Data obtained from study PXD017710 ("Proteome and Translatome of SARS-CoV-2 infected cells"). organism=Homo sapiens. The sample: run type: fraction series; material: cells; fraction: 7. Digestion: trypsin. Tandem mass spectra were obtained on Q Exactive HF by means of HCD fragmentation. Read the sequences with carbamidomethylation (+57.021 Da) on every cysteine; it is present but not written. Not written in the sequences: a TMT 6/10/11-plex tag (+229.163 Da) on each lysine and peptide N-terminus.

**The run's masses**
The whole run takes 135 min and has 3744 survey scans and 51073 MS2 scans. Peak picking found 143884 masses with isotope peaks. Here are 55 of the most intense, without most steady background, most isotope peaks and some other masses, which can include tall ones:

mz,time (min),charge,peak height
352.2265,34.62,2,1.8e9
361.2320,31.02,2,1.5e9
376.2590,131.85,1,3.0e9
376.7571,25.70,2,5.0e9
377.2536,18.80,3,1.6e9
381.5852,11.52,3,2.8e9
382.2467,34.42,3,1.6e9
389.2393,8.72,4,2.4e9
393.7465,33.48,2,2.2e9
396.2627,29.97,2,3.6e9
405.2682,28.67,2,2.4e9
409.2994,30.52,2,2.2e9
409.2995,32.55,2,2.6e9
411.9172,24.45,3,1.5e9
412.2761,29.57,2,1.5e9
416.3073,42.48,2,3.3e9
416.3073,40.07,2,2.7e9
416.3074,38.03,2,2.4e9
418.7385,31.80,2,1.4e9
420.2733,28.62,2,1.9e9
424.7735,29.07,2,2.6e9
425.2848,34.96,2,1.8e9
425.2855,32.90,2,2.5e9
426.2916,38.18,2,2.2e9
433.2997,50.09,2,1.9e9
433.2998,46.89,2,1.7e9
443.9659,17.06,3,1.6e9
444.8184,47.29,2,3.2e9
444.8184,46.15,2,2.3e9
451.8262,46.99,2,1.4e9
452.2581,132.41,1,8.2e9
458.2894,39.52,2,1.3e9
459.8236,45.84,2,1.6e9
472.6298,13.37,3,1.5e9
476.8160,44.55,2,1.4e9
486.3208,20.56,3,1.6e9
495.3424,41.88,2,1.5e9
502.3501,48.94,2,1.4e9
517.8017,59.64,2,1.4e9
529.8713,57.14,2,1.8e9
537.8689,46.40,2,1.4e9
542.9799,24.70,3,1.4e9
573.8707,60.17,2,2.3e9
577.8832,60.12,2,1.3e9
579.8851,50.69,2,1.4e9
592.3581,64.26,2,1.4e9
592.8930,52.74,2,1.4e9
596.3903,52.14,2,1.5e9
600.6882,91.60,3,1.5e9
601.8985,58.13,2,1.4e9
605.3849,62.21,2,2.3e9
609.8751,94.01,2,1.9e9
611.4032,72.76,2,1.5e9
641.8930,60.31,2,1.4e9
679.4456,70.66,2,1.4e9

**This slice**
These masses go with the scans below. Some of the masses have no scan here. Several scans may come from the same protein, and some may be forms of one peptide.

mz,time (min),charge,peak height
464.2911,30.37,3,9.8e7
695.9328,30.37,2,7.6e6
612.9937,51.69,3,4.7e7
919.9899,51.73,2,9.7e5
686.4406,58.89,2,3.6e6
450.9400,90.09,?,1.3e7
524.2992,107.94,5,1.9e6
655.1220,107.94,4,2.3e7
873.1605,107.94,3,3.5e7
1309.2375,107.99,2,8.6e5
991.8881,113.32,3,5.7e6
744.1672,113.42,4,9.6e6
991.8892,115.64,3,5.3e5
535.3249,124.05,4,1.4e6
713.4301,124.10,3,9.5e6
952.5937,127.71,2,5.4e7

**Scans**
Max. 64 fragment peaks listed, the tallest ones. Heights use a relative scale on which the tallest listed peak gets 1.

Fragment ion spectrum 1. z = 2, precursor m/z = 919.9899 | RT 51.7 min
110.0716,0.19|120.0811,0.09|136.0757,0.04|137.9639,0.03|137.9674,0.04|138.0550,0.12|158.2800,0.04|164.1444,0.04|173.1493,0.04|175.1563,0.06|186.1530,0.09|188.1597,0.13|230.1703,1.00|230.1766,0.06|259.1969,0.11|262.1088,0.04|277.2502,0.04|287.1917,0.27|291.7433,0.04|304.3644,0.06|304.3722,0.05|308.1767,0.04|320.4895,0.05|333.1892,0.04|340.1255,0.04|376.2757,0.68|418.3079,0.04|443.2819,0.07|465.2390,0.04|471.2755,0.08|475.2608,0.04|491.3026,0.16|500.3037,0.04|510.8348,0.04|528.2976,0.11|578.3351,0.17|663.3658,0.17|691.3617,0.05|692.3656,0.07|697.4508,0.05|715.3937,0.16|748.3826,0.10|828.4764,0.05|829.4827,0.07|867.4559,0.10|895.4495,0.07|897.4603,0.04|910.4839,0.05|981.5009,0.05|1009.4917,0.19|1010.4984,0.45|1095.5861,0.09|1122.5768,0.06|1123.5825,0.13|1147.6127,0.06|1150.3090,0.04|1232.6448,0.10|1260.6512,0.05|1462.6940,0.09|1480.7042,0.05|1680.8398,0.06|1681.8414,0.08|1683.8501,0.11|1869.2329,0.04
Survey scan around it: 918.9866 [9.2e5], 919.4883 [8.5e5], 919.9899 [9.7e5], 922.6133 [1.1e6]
Fragment matches: {"376.2757": "y1", "491.3026": "y2", "578.3351": "y3", "715.3937": "y4", "828.4764": "y5", "287.1917": "b1", "471.2755": "b3", "528.2976": "b4", "691.3617": "b5", "748.3826": "b6", "895.4495": "b7", "1009.4917": "b8", "1122.5768": "b9", "259.1969": "a1", "443.2819": "a3", "500.3037": "a4", "663.3658": "a5", "867.4559": "a7", "981.5009": "a8", "340.1255": "int. HSD", "110.0716": "imm(H)", "120.0811": "imm(F)", "136.0757": "imm(Y)", "230.1703": "cleaved tag", "692.3656": "b5 isotope", "829.4827": "y5 isotope", "1010.4984": "b8 isotope", "1123.5825": "b9 isotope"}
Peptide matches:
* GPSGYGFNLHSDK with an M+2 precursor, 0.99

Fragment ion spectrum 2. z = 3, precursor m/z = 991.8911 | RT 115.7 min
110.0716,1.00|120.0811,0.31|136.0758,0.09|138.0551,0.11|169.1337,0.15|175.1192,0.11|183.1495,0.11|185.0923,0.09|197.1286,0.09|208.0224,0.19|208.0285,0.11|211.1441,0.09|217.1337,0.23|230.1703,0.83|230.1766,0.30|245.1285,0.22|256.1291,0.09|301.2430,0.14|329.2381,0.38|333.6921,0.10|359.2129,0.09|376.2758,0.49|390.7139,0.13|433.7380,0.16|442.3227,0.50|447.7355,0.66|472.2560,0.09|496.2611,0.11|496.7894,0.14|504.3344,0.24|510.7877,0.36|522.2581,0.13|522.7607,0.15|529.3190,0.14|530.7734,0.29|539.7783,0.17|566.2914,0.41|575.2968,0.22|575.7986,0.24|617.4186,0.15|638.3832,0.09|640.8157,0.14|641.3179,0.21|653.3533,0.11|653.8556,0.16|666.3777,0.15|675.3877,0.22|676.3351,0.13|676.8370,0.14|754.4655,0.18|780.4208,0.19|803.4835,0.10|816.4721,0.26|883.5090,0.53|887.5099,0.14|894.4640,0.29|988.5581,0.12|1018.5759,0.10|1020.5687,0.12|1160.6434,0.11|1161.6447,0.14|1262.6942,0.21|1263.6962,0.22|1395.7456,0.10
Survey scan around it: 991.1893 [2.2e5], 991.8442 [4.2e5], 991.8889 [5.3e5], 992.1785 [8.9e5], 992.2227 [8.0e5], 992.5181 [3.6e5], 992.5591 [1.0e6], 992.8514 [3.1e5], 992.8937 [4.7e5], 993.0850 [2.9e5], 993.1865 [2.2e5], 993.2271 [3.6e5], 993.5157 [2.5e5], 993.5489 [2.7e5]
Fragment matches: {"376.2758": "y1", "504.3344": "y2", "617.4186": "y3", "803.4835": "y5", "1018.5759": "y7", "1262.6942": "y9", "329.2381": "b1", "442.3227": "b2", "754.4655": "b5", "883.5090": "b6", "1020.5687": "b7", "510.7877": "b7^2+", "653.3533": "b10^2+", "301.2430": "a1", "110.0716": "imm(H)", "120.0811": "imm(F)", "230.1703": "cleaved tag", "653.8556": "b10^2+ isotope", "1263.6962": "y9 isotope"}
Peptide matches:
* VIPSQEHLN(deam)GPLPVPFTNGEIQK, 0.95

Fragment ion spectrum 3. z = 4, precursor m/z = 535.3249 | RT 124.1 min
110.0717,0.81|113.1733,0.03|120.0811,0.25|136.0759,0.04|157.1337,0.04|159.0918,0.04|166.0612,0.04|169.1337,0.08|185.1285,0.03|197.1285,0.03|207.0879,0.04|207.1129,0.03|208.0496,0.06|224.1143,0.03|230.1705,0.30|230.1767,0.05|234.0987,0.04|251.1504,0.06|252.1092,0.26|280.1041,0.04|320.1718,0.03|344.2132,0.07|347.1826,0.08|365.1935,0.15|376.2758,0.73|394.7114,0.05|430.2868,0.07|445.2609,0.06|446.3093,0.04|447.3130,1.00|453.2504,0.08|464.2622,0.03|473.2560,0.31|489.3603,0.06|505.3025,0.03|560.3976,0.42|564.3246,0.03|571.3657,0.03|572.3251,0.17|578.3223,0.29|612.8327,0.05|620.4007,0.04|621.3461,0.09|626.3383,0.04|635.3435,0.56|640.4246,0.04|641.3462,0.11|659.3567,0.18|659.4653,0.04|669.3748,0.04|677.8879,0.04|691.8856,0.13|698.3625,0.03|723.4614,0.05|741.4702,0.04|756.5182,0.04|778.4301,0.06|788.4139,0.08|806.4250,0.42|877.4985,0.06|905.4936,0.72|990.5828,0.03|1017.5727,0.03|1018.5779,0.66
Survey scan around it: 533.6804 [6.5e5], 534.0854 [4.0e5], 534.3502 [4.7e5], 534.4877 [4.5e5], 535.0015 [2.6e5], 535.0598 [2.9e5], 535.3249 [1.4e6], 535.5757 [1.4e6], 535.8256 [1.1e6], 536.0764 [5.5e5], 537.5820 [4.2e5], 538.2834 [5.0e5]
Fragment matches: {"376.2758": "y1", "447.3130": "y2", "560.3976": "y3", "659.4653": "y4", "756.5182": "y5", "344.2132": "b1", "473.2560": "b2", "572.3251": "b3", "659.3567": "b4", "806.4250": "b5", "905.4936": "b6", "1018.5779": "b7", "578.3223": "b8^2+", "635.3435": "b9^2+", "691.8856": "b10^2+", "430.2868": "y2-NH3", "641.3462": "b4-H2O", "788.4139": "b5-H2O", "626.3383": "b9-H2O^2+", "445.2609": "a2", "778.4301": "a5", "877.4985": "a6", "990.5828": "a7", "157.1337": "int. LA-CO", "169.1337": "int. PV-CO", "185.1285": "int. LA", "197.1285": "int. PV", "224.1143": "int. HN-CO", "251.1504": "int. IH", "252.1092": "int. HN", "365.1935": "int. IHN", "464.2622": "int. VIHN", "110.0717": "imm(H)", "120.0811": "imm(F)", "230.1705": "cleaved tag"}
Peptide matches:
* NEVSFVIHNLPVLAK, 0.99

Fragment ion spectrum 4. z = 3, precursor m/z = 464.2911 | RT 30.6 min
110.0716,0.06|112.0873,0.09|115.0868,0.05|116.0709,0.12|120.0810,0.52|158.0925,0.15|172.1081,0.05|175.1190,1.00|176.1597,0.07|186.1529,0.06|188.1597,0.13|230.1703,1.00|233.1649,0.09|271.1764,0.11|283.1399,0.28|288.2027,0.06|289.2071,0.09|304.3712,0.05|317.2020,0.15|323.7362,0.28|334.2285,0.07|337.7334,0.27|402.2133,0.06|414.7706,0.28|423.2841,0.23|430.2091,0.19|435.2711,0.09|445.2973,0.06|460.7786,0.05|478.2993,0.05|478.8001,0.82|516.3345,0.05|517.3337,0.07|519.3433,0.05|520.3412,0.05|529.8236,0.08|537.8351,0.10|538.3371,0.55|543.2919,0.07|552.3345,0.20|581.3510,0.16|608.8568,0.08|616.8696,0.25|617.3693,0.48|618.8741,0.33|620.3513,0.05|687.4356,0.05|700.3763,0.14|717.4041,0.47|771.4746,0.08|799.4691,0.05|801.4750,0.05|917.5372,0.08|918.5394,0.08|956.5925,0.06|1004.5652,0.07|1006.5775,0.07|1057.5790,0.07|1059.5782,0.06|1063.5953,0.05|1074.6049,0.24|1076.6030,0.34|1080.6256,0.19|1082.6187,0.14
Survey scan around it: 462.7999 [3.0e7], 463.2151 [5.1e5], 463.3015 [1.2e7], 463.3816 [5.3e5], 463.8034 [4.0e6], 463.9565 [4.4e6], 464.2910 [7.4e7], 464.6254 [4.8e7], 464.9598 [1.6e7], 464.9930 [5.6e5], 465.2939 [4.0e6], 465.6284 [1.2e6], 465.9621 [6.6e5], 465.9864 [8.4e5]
Fragment matches: {"175.1190": "y1", "288.2027": "y2", "435.2711": "y3", "620.3513": "y5", "717.4041": "y6", "537.8351": "y7^2+", "317.2020": "b1", "337.7334": "b2^2+", "414.7706": "b4^2+", "956.5925": "b5", "478.8001": "b5^2+", "552.3345": "b6^2+", "158.0925": "y1-NH3", "271.1764": "y2-NH3", "700.3763": "y6-NH3", "289.2071": "a1", "283.1399": "int. PGQ", "430.2091": "int. PGQF", "543.2919": "int. PGQFI", "112.0873": "imm(R-NH3)", "120.0810": "imm(F)", "230.1703": "cleaved tag"}
Peptide matches:
* SKPGQFIR, 0.99

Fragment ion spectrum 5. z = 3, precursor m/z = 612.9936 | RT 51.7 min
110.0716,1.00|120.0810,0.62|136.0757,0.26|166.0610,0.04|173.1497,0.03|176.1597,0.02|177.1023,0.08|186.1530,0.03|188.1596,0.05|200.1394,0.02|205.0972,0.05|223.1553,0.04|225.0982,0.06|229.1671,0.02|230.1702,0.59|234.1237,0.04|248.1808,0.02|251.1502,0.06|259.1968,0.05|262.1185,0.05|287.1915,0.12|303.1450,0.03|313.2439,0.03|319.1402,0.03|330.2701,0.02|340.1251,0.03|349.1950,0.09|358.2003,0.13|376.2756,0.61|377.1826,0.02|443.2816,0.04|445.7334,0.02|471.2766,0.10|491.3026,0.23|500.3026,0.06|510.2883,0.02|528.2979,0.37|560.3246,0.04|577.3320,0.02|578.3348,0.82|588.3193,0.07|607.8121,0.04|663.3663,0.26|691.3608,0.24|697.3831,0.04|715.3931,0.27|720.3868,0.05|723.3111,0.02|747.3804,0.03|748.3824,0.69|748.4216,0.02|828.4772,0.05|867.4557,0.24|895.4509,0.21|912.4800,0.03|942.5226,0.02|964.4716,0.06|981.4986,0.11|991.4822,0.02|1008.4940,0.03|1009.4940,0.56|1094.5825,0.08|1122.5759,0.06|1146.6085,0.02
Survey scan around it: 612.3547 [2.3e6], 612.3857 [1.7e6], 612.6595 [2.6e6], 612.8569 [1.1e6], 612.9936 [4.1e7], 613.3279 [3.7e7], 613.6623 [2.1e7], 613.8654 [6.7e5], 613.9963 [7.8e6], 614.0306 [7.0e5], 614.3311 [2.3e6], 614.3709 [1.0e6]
Fragment matches: {"376.2756": "y1", "491.3026": "y2", "578.3348": "y3", "715.3931": "y4", "358.2003": "y4^2+", "828.4772": "y5", "942.5226": "y6", "1146.6085": "y8", "287.1915": "b1", "471.2766": "b3", "528.2979": "b4", "691.3608": "b5", "748.3824": "b6", "895.4509": "b7", "1009.4940": "b8", "1122.5759": "b9", "560.3246": "y3-H2O", "697.3831": "y4-H2O", "349.1950": "y4-H2O^2+", "510.2883": "b4-H2O", "991.4822": "b8-H2O", "259.1968": "a1", "443.2816": "a3", "500.3026": "a4", "663.3663": "a5", "720.3868": "a6", "867.4557": "a7", "981.4986": "a8", "1094.5825": "a9", "177.1023": "int. GF-CO", "205.0972": "int. GF", "223.1553": "int. LH-CO", "225.0982": "int. HS", "234.1237": "int. FN-CO", "251.1502": "int. LH", "262.1185": "int. FN", "319.1402": "int. GFN", "340.1251": "int. HSD", "110.0716": "imm(H)", "120.0810": "imm(F)", "136.0757": "imm(Y)", "230.1702": "cleaved tag"}
Peptide matches:
* GPSGYGFNLHSDK, 0.99

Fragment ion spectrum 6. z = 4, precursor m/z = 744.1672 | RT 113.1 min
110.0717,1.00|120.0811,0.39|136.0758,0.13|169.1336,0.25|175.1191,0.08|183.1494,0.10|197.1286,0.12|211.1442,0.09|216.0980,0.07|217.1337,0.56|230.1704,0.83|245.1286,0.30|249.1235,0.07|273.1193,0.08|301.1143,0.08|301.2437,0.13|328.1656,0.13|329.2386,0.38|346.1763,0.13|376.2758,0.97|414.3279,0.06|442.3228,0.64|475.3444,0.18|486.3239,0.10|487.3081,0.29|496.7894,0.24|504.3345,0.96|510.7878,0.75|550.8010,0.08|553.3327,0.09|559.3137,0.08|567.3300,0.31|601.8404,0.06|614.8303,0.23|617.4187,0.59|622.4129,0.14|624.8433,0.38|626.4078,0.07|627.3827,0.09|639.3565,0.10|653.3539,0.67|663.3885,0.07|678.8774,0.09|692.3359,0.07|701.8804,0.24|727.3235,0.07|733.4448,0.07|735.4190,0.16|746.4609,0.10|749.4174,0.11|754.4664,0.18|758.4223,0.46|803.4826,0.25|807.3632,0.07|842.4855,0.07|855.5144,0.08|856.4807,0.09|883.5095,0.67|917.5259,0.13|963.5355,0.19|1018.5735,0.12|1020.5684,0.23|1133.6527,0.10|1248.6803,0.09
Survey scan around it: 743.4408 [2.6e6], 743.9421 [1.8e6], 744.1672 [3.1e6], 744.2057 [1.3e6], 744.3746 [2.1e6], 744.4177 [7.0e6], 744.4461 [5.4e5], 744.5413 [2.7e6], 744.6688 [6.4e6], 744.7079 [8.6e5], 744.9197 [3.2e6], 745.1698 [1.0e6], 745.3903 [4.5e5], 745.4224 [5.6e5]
Same neutral mass as scan 2, in a different charge state, but 3 min earlier. Shared peaks include scan 2's b7, b7^2+, b10^2+, y1, y2, y3, y5 and y7.
Fragment matches: {"376.2758": "y1", "504.3345": "y2", "617.4187": "y3", "746.4609": "y4", "803.4826": "y5", "917.5259": "y6", "1018.5735": "y7", "329.2386": "b1", "442.3228": "b2", "626.4078": "b4", "754.4664": "b5", "883.5095": "b6", "1020.5684": "b7", "510.7878": "b7^2+", "1133.6527": "b8", "567.3300": "b8^2+", "1248.6803": "b9", "624.8433": "b9^2+", "653.3539": "b10^2+", "701.8804": "b11^2+", "758.4223": "b12^2+", "856.4807": "b14^2+", "486.3239": "y2-H2O", "487.3081": "y2-NH3", "749.4174": "b12-H2O^2+", "301.2437": "a1", "414.3279": "a2", "855.5144": "a6", "169.1336": "int. PV-CO", "183.1494": "int. IP-CO", "197.1286": "int. PV", "211.1442": "int. IP", "216.0980": "int. SQ", "217.1337": "int. PF-CO", "245.1286": "int. PF", "249.1235": "int. FT", "273.1193": "int. TNG", "301.1143": "int. NGE", "328.1656": "int. PFT-H2O", "346.1763": "int. PFT", "692.3359": "int. PSQEHL", "110.0717": "imm(H)", "120.0811": "imm(F)", "230.1704": "cleaved tag"}
Peptide matches:
* VIPSQEHLN(deam)GPLPVPFTNGEIQK, 0.99

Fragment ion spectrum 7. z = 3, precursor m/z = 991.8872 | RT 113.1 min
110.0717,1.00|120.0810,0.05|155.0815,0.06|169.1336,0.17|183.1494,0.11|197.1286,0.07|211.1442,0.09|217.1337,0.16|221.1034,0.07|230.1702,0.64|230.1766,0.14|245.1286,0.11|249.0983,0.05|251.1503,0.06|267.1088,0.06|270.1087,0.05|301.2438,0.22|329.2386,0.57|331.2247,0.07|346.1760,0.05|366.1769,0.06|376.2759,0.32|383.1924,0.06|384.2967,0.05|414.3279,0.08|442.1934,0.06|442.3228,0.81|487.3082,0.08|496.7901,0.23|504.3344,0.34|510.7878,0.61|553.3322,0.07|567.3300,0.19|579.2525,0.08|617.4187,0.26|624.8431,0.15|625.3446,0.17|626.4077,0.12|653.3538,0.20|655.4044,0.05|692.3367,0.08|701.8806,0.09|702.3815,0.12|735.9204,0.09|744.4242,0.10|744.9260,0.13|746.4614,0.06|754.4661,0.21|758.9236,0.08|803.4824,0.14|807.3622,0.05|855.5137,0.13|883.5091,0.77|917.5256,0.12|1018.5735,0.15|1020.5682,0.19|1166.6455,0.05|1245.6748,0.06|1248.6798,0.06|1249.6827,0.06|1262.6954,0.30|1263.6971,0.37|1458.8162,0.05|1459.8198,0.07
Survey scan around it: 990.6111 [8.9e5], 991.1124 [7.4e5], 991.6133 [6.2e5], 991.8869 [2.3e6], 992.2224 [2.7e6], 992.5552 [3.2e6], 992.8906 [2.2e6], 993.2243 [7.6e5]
The same neutral mass as scan 6, at another charge and at about the same time. Shared peaks include scan 6's b11^2+, y1, y2, y3, y4, y5, y6 and y7.
Fragment matches: {"376.2759": "y1", "504.3344": "y2", "617.4187": "y3", "746.4614": "y4", "803.4824": "y5", "917.5256": "y6", "1018.5735": "y7", "1262.6954": "y9", "1458.8162": "y11", "329.2386": "b1", "442.3228": "b2", "626.4077": "b4", "754.4661": "b5", "883.5091": "b6", "1020.5682": "b7", "510.7878": "b7^2+", "567.3300": "b8^2+", "1248.6798": "b9", "624.8431": "b9^2+", "653.3538": "b10^2+", "701.8806": "b11^2+", "487.3082": "y2-NH3", "1245.6748": "y9-NH3", "301.2438": "a1", "414.3279": "a2", "855.5137": "a6", "155.0815": "int. GP", "169.1336": "int. PV-CO", "183.1494": "int. IP-CO", "197.1286": "int. PV", "211.1442": "int. IP", "217.1337": "int. PF-CO", "245.1286": "int. PF", "249.0983": "int. EH-H2O", "251.1503": "int. HL", "267.1088": "int. EH", "270.1087": "int. N(deam)GP", "346.1760": "int. PFT", "366.1769": "int. HLN(deam)", "383.1924": "int. LN(deam)GP", "442.1934": "int. PSQE", "579.2525": "int. PSQEH", "692.3367": "int. PSQEHL", "110.0717": "imm(H)", "120.0810": "imm(F)", "230.1702": "cleaved tag", "625.3446": "b9^2+ isotope", "702.3815": "b11^2+ isotope", "1249.6827": "b9 isotope", "1263.6971": "y9 isotope", "1459.8198": "y11 isotope"}
Peptide matches:
* VIPSQEHLN(deam)GPLPVPFTNGEIQK, 0.99

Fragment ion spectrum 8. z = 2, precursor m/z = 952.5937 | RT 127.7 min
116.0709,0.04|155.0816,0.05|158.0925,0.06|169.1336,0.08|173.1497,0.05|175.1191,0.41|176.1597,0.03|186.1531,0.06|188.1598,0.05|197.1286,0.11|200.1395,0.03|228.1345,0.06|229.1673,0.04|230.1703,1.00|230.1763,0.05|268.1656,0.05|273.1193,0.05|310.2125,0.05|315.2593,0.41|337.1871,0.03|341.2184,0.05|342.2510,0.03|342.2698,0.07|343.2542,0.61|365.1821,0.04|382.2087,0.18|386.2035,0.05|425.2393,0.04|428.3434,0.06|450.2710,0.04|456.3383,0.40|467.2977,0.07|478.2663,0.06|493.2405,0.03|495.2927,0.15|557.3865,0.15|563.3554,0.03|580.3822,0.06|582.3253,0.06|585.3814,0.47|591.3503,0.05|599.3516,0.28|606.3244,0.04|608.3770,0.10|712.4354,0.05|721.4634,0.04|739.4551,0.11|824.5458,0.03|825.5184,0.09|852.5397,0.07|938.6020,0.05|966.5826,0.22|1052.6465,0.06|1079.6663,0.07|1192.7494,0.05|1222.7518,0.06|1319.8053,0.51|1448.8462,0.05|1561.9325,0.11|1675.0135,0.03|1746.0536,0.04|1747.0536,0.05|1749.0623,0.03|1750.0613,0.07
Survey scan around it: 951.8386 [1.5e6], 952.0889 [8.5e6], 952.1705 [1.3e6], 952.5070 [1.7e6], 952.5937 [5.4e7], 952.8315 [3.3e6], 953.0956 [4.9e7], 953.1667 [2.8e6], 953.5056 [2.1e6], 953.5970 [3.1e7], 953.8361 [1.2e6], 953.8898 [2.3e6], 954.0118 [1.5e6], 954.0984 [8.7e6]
Fragment matches: {"175.1191": "y1", "599.3516": "y5", "712.4354": "y6", "825.5184": "y7", "938.6020": "y8", "1052.6465": "y9", "1222.7518": "y11", "1319.8053": "y12", "1448.8462": "y13", "1561.9325": "y14", "343.2542": "b1", "456.3383": "b2", "585.3814": "b3", "739.4551": "b5", "852.5397": "b6", "966.5826": "b7", "1079.6663": "b8", "1192.7494": "b9", "158.0925": "y1-NH3", "273.1193": "y2-NH3", "386.2035": "y3-NH3", "582.3253": "y5-NH3", "315.2593": "a1", "428.3434": "a2", "557.3865": "a3", "824.5458": "a6", "155.0816": "int. PG", "169.1336": "int. PV-CO", "197.1286": "int. PV", "200.1395": "int. LN-CO", "228.1345": "int. LN", "268.1656": "int. PGL", "310.2125": "int. IPV", "341.2184": "int. LNI", "382.2087": "int. PGLN", "425.2393": "int. PVLD", "495.2927": "int. PGLNI", "608.3770": "int. PGLNIL", "230.1703": "cleaved tag"}
Peptide matches:
* ILEPGLNILIPVLDR, 0.99

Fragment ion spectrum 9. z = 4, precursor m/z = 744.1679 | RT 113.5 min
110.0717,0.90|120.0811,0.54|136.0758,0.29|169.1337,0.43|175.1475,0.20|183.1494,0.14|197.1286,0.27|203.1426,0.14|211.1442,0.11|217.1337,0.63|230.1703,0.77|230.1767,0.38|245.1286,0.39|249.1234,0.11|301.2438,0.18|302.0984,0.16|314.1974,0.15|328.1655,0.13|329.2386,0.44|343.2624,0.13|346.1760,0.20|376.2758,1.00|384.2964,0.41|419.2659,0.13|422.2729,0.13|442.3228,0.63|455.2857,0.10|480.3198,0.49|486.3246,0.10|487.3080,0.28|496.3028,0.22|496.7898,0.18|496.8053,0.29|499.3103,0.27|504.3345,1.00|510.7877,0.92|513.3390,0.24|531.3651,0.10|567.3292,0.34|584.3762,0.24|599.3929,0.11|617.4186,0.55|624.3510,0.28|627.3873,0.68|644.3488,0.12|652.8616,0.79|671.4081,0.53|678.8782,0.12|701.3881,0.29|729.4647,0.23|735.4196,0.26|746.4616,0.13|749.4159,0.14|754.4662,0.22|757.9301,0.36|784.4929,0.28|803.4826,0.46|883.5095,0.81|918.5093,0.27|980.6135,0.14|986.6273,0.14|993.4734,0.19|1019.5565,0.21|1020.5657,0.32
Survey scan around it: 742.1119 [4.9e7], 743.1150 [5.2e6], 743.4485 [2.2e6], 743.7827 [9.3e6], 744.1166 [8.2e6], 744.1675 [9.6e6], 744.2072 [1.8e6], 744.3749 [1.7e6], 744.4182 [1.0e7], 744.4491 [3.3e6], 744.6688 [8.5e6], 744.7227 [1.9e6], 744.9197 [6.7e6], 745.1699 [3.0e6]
Same neutral mass as scan 7, at another charge and at about the same time. A modification may sit on another residue here, which would move the fragments between the two sites. The peaks in common include scan 7's b7, b7^2+, b8^2+, y1, y2, y3, y4 and y5.
Fragment matches: {"376.2758": "y1", "504.3345": "y2", "617.4186": "y3", "746.4616": "y4", "803.4826": "y5", "918.5093": "y6", "1019.5565": "y7", "329.2386": "b1", "442.3228": "b2", "754.4662": "b5", "883.5095": "b6", "1020.5657": "b7", "510.7877": "b7^2+", "567.3292": "b8^2+", "624.3510": "b9^2+", "652.8616": "b10^2+", "701.3881": "b11^2+", "757.9301": "b12^2+", "486.3246": "y2-H2O", "487.3080": "y2-NH3", "644.3488": "b10-NH3^2+", "749.4159": "b12-NH3^2+", "301.2438": "a1", "169.1337": "int. PV-CO", "183.1494": "int. IP-CO", "197.1286": "int. PV", "211.1442": "int. IP", "217.1337": "int. PF-CO", "245.1286": "int. PF", "249.1234": "int. FT", "302.0984": "int. N(deam)GE", "328.1655": "int. PFT-H2O", "346.1760": "int. PFT", "110.0717": "imm(H)", "120.0811": "imm(F)", "230.1703": "cleaved tag"}
Peptide matches:
* VIPSQEHLNGPLPVPFTN(deam)GEIQK, 0.99

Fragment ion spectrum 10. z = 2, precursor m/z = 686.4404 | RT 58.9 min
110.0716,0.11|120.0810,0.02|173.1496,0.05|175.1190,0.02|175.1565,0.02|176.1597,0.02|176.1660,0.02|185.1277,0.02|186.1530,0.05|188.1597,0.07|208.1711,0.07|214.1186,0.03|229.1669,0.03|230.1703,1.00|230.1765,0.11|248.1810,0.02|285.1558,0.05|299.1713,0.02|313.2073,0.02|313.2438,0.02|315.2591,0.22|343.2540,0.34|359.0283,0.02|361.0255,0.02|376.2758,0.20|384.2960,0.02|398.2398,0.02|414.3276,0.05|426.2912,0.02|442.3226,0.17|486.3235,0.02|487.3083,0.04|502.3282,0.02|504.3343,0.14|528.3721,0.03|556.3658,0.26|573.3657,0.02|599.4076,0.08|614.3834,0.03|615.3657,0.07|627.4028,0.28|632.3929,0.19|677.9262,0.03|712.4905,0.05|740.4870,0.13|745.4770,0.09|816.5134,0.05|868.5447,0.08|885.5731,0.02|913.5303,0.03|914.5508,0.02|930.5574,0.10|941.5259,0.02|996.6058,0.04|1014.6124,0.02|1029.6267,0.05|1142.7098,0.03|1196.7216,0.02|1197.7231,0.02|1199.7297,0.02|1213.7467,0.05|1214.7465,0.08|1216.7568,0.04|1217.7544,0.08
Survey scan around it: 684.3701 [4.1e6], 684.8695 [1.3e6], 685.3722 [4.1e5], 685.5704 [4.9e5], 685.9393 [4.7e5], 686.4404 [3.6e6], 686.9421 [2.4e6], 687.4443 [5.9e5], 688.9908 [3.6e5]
Fragment matches: {"376.2758": "y1", "504.3343": "y2", "632.3929": "y3", "745.4770": "y4", "816.5134": "y5", "930.5574": "y6", "1029.6267": "y7", "343.2540": "b1", "442.3226": "b2", "556.3658": "b3", "627.4028": "b4", "740.4870": "b5", "868.5447": "b6", "996.6058": "b7", "486.3235": "y2-H2O", "487.3083": "y2-NH3", "614.3834": "y3-H2O", "615.3657": "y3-NH3", "913.5303": "y6-NH3", "315.2591": "a1", "414.3276": "a2", "528.3721": "a3", "599.4076": "a4", "712.4905": "a5", "677.9262": "precursor-NH3^2+", "185.1277": "int. AI", "214.1186": "int. VN", "285.1558": "int. VNA", "299.1713": "int. NAI", "398.2398": "int. VNAI", "230.1703": "cleaved tag"}
Peptide matches:
* LVNAIQQK, 0.99

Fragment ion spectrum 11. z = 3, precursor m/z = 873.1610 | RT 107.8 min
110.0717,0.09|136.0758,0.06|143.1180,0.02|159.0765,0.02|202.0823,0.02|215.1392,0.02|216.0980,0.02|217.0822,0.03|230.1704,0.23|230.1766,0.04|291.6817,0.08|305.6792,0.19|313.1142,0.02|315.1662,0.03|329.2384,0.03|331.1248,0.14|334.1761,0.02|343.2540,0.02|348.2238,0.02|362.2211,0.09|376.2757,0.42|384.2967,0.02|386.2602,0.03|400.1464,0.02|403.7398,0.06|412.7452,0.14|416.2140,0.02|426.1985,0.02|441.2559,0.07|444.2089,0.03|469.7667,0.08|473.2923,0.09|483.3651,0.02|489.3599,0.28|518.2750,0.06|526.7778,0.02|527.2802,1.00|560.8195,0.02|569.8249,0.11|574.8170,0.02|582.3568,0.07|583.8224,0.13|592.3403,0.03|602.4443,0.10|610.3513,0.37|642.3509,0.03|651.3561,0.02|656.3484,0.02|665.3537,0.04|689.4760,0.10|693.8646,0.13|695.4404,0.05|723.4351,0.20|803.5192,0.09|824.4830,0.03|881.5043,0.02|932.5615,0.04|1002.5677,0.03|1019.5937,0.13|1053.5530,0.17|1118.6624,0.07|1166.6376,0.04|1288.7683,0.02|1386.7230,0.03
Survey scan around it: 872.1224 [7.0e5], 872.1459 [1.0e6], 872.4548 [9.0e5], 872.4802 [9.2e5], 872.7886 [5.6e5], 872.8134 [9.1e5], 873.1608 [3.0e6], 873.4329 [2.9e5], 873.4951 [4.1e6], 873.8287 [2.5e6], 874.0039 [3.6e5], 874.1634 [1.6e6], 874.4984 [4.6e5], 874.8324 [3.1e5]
Fragment matches: {"376.2757": "y1", "489.3599": "y2", "602.4443": "y3", "689.4760": "y4", "803.5192": "y5", "932.5615": "y6", "1019.5937": "y7", "1118.6624": "y8", "1288.7683": "y10", "329.2384": "b1", "386.2602": "b2", "473.2923": "b3", "610.3513": "b4", "305.6792": "b4^2+", "723.4351": "b5", "362.2211": "b5^2+", "824.4830": "b6", "412.7452": "b6^2+", "881.5043": "b7", "441.2559": "b7^2+", "469.7667": "b8^2+", "1053.5530": "b9", "527.2802": "b9^2+", "1166.6376": "b10", "583.8224": "b10^2+", "665.3537": "b11^2+", "1386.7230": "b12", "693.8646": "b12^2+", "1002.5677": "y7-NH3", "592.3403": "b4-H2O", "403.7398": "b6-H2O^2+", "518.2750": "b9-H2O^2+", "574.8170": "b10-H2O^2+", "656.3484": "b11-H2O^2+", "582.3568": "a4", "695.4404": "a5", "159.0765": "int. TG", "202.0823": "int. NS", "215.1392": "int. IT", "216.0980": "int. TGG", "217.0822": "int. SE", "313.1142": "int. SEN-H2O", "315.1662": "int. NSL", "331.1248": "int. SEN", "334.1761": "int. IYG", "444.2089": "int. ENSL", "110.0717": "imm(H)", "136.0758": "imm(Y)", "230.1704": "cleaved tag"}
Peptide matches:
* VGSHITGGDIYGIVSENSLIK, 0.99

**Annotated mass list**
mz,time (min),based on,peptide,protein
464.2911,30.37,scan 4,SKPGQFIR,NHERF1
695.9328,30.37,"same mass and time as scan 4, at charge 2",SKPGQFIR,NHERF1
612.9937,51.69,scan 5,GPSGYGFNLHSDK,NHERF1
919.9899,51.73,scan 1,GPSGYGFNLHSDK with an M+2 precursor,NHERF1
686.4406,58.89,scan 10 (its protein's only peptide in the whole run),LVNAIQQK,APAF1 (rests on one peptide)
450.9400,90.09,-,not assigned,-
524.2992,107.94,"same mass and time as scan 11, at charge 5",VGSHITGGDIYGIVSENSLIK,ATP6V1A
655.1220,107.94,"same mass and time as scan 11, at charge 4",VGSHITGGDIYGIVSENSLIK,ATP6V1A
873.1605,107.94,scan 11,VGSHITGGDIYGIVSENSLIK,ATP6V1A
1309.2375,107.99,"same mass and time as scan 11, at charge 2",VGSHITGGDIYGIVSENSLIK,ATP6V1A
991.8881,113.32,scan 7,VIPSQEHLN(deam)GPLPVPFTNGEIQK,NHERF1
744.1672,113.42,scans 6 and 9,VIPSQEHLN(deam)GPLPVPFTNGEIQK,NHERF1
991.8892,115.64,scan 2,VIPSQEHLN(deam)GPLPVPFTNGEIQK,NHERF1
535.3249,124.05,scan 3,NEVSFVIHNLPVLAK,SEPHS1
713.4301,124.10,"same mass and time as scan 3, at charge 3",NEVSFVIHNLPVLAK,SEPHS1
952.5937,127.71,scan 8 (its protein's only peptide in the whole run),ILEPGLNILIPVLDR,STOML2 (rests on one peptide)

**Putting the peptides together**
- Scans 1, 2, 4, 5, 6, 7 and 9: 3 peptides of Na(+)/H(+) exchange regulatory cofactor NHE-RF1 (NHERF1, O14745). These scans cover residues 160-180 and 244-266 of its 358 residues.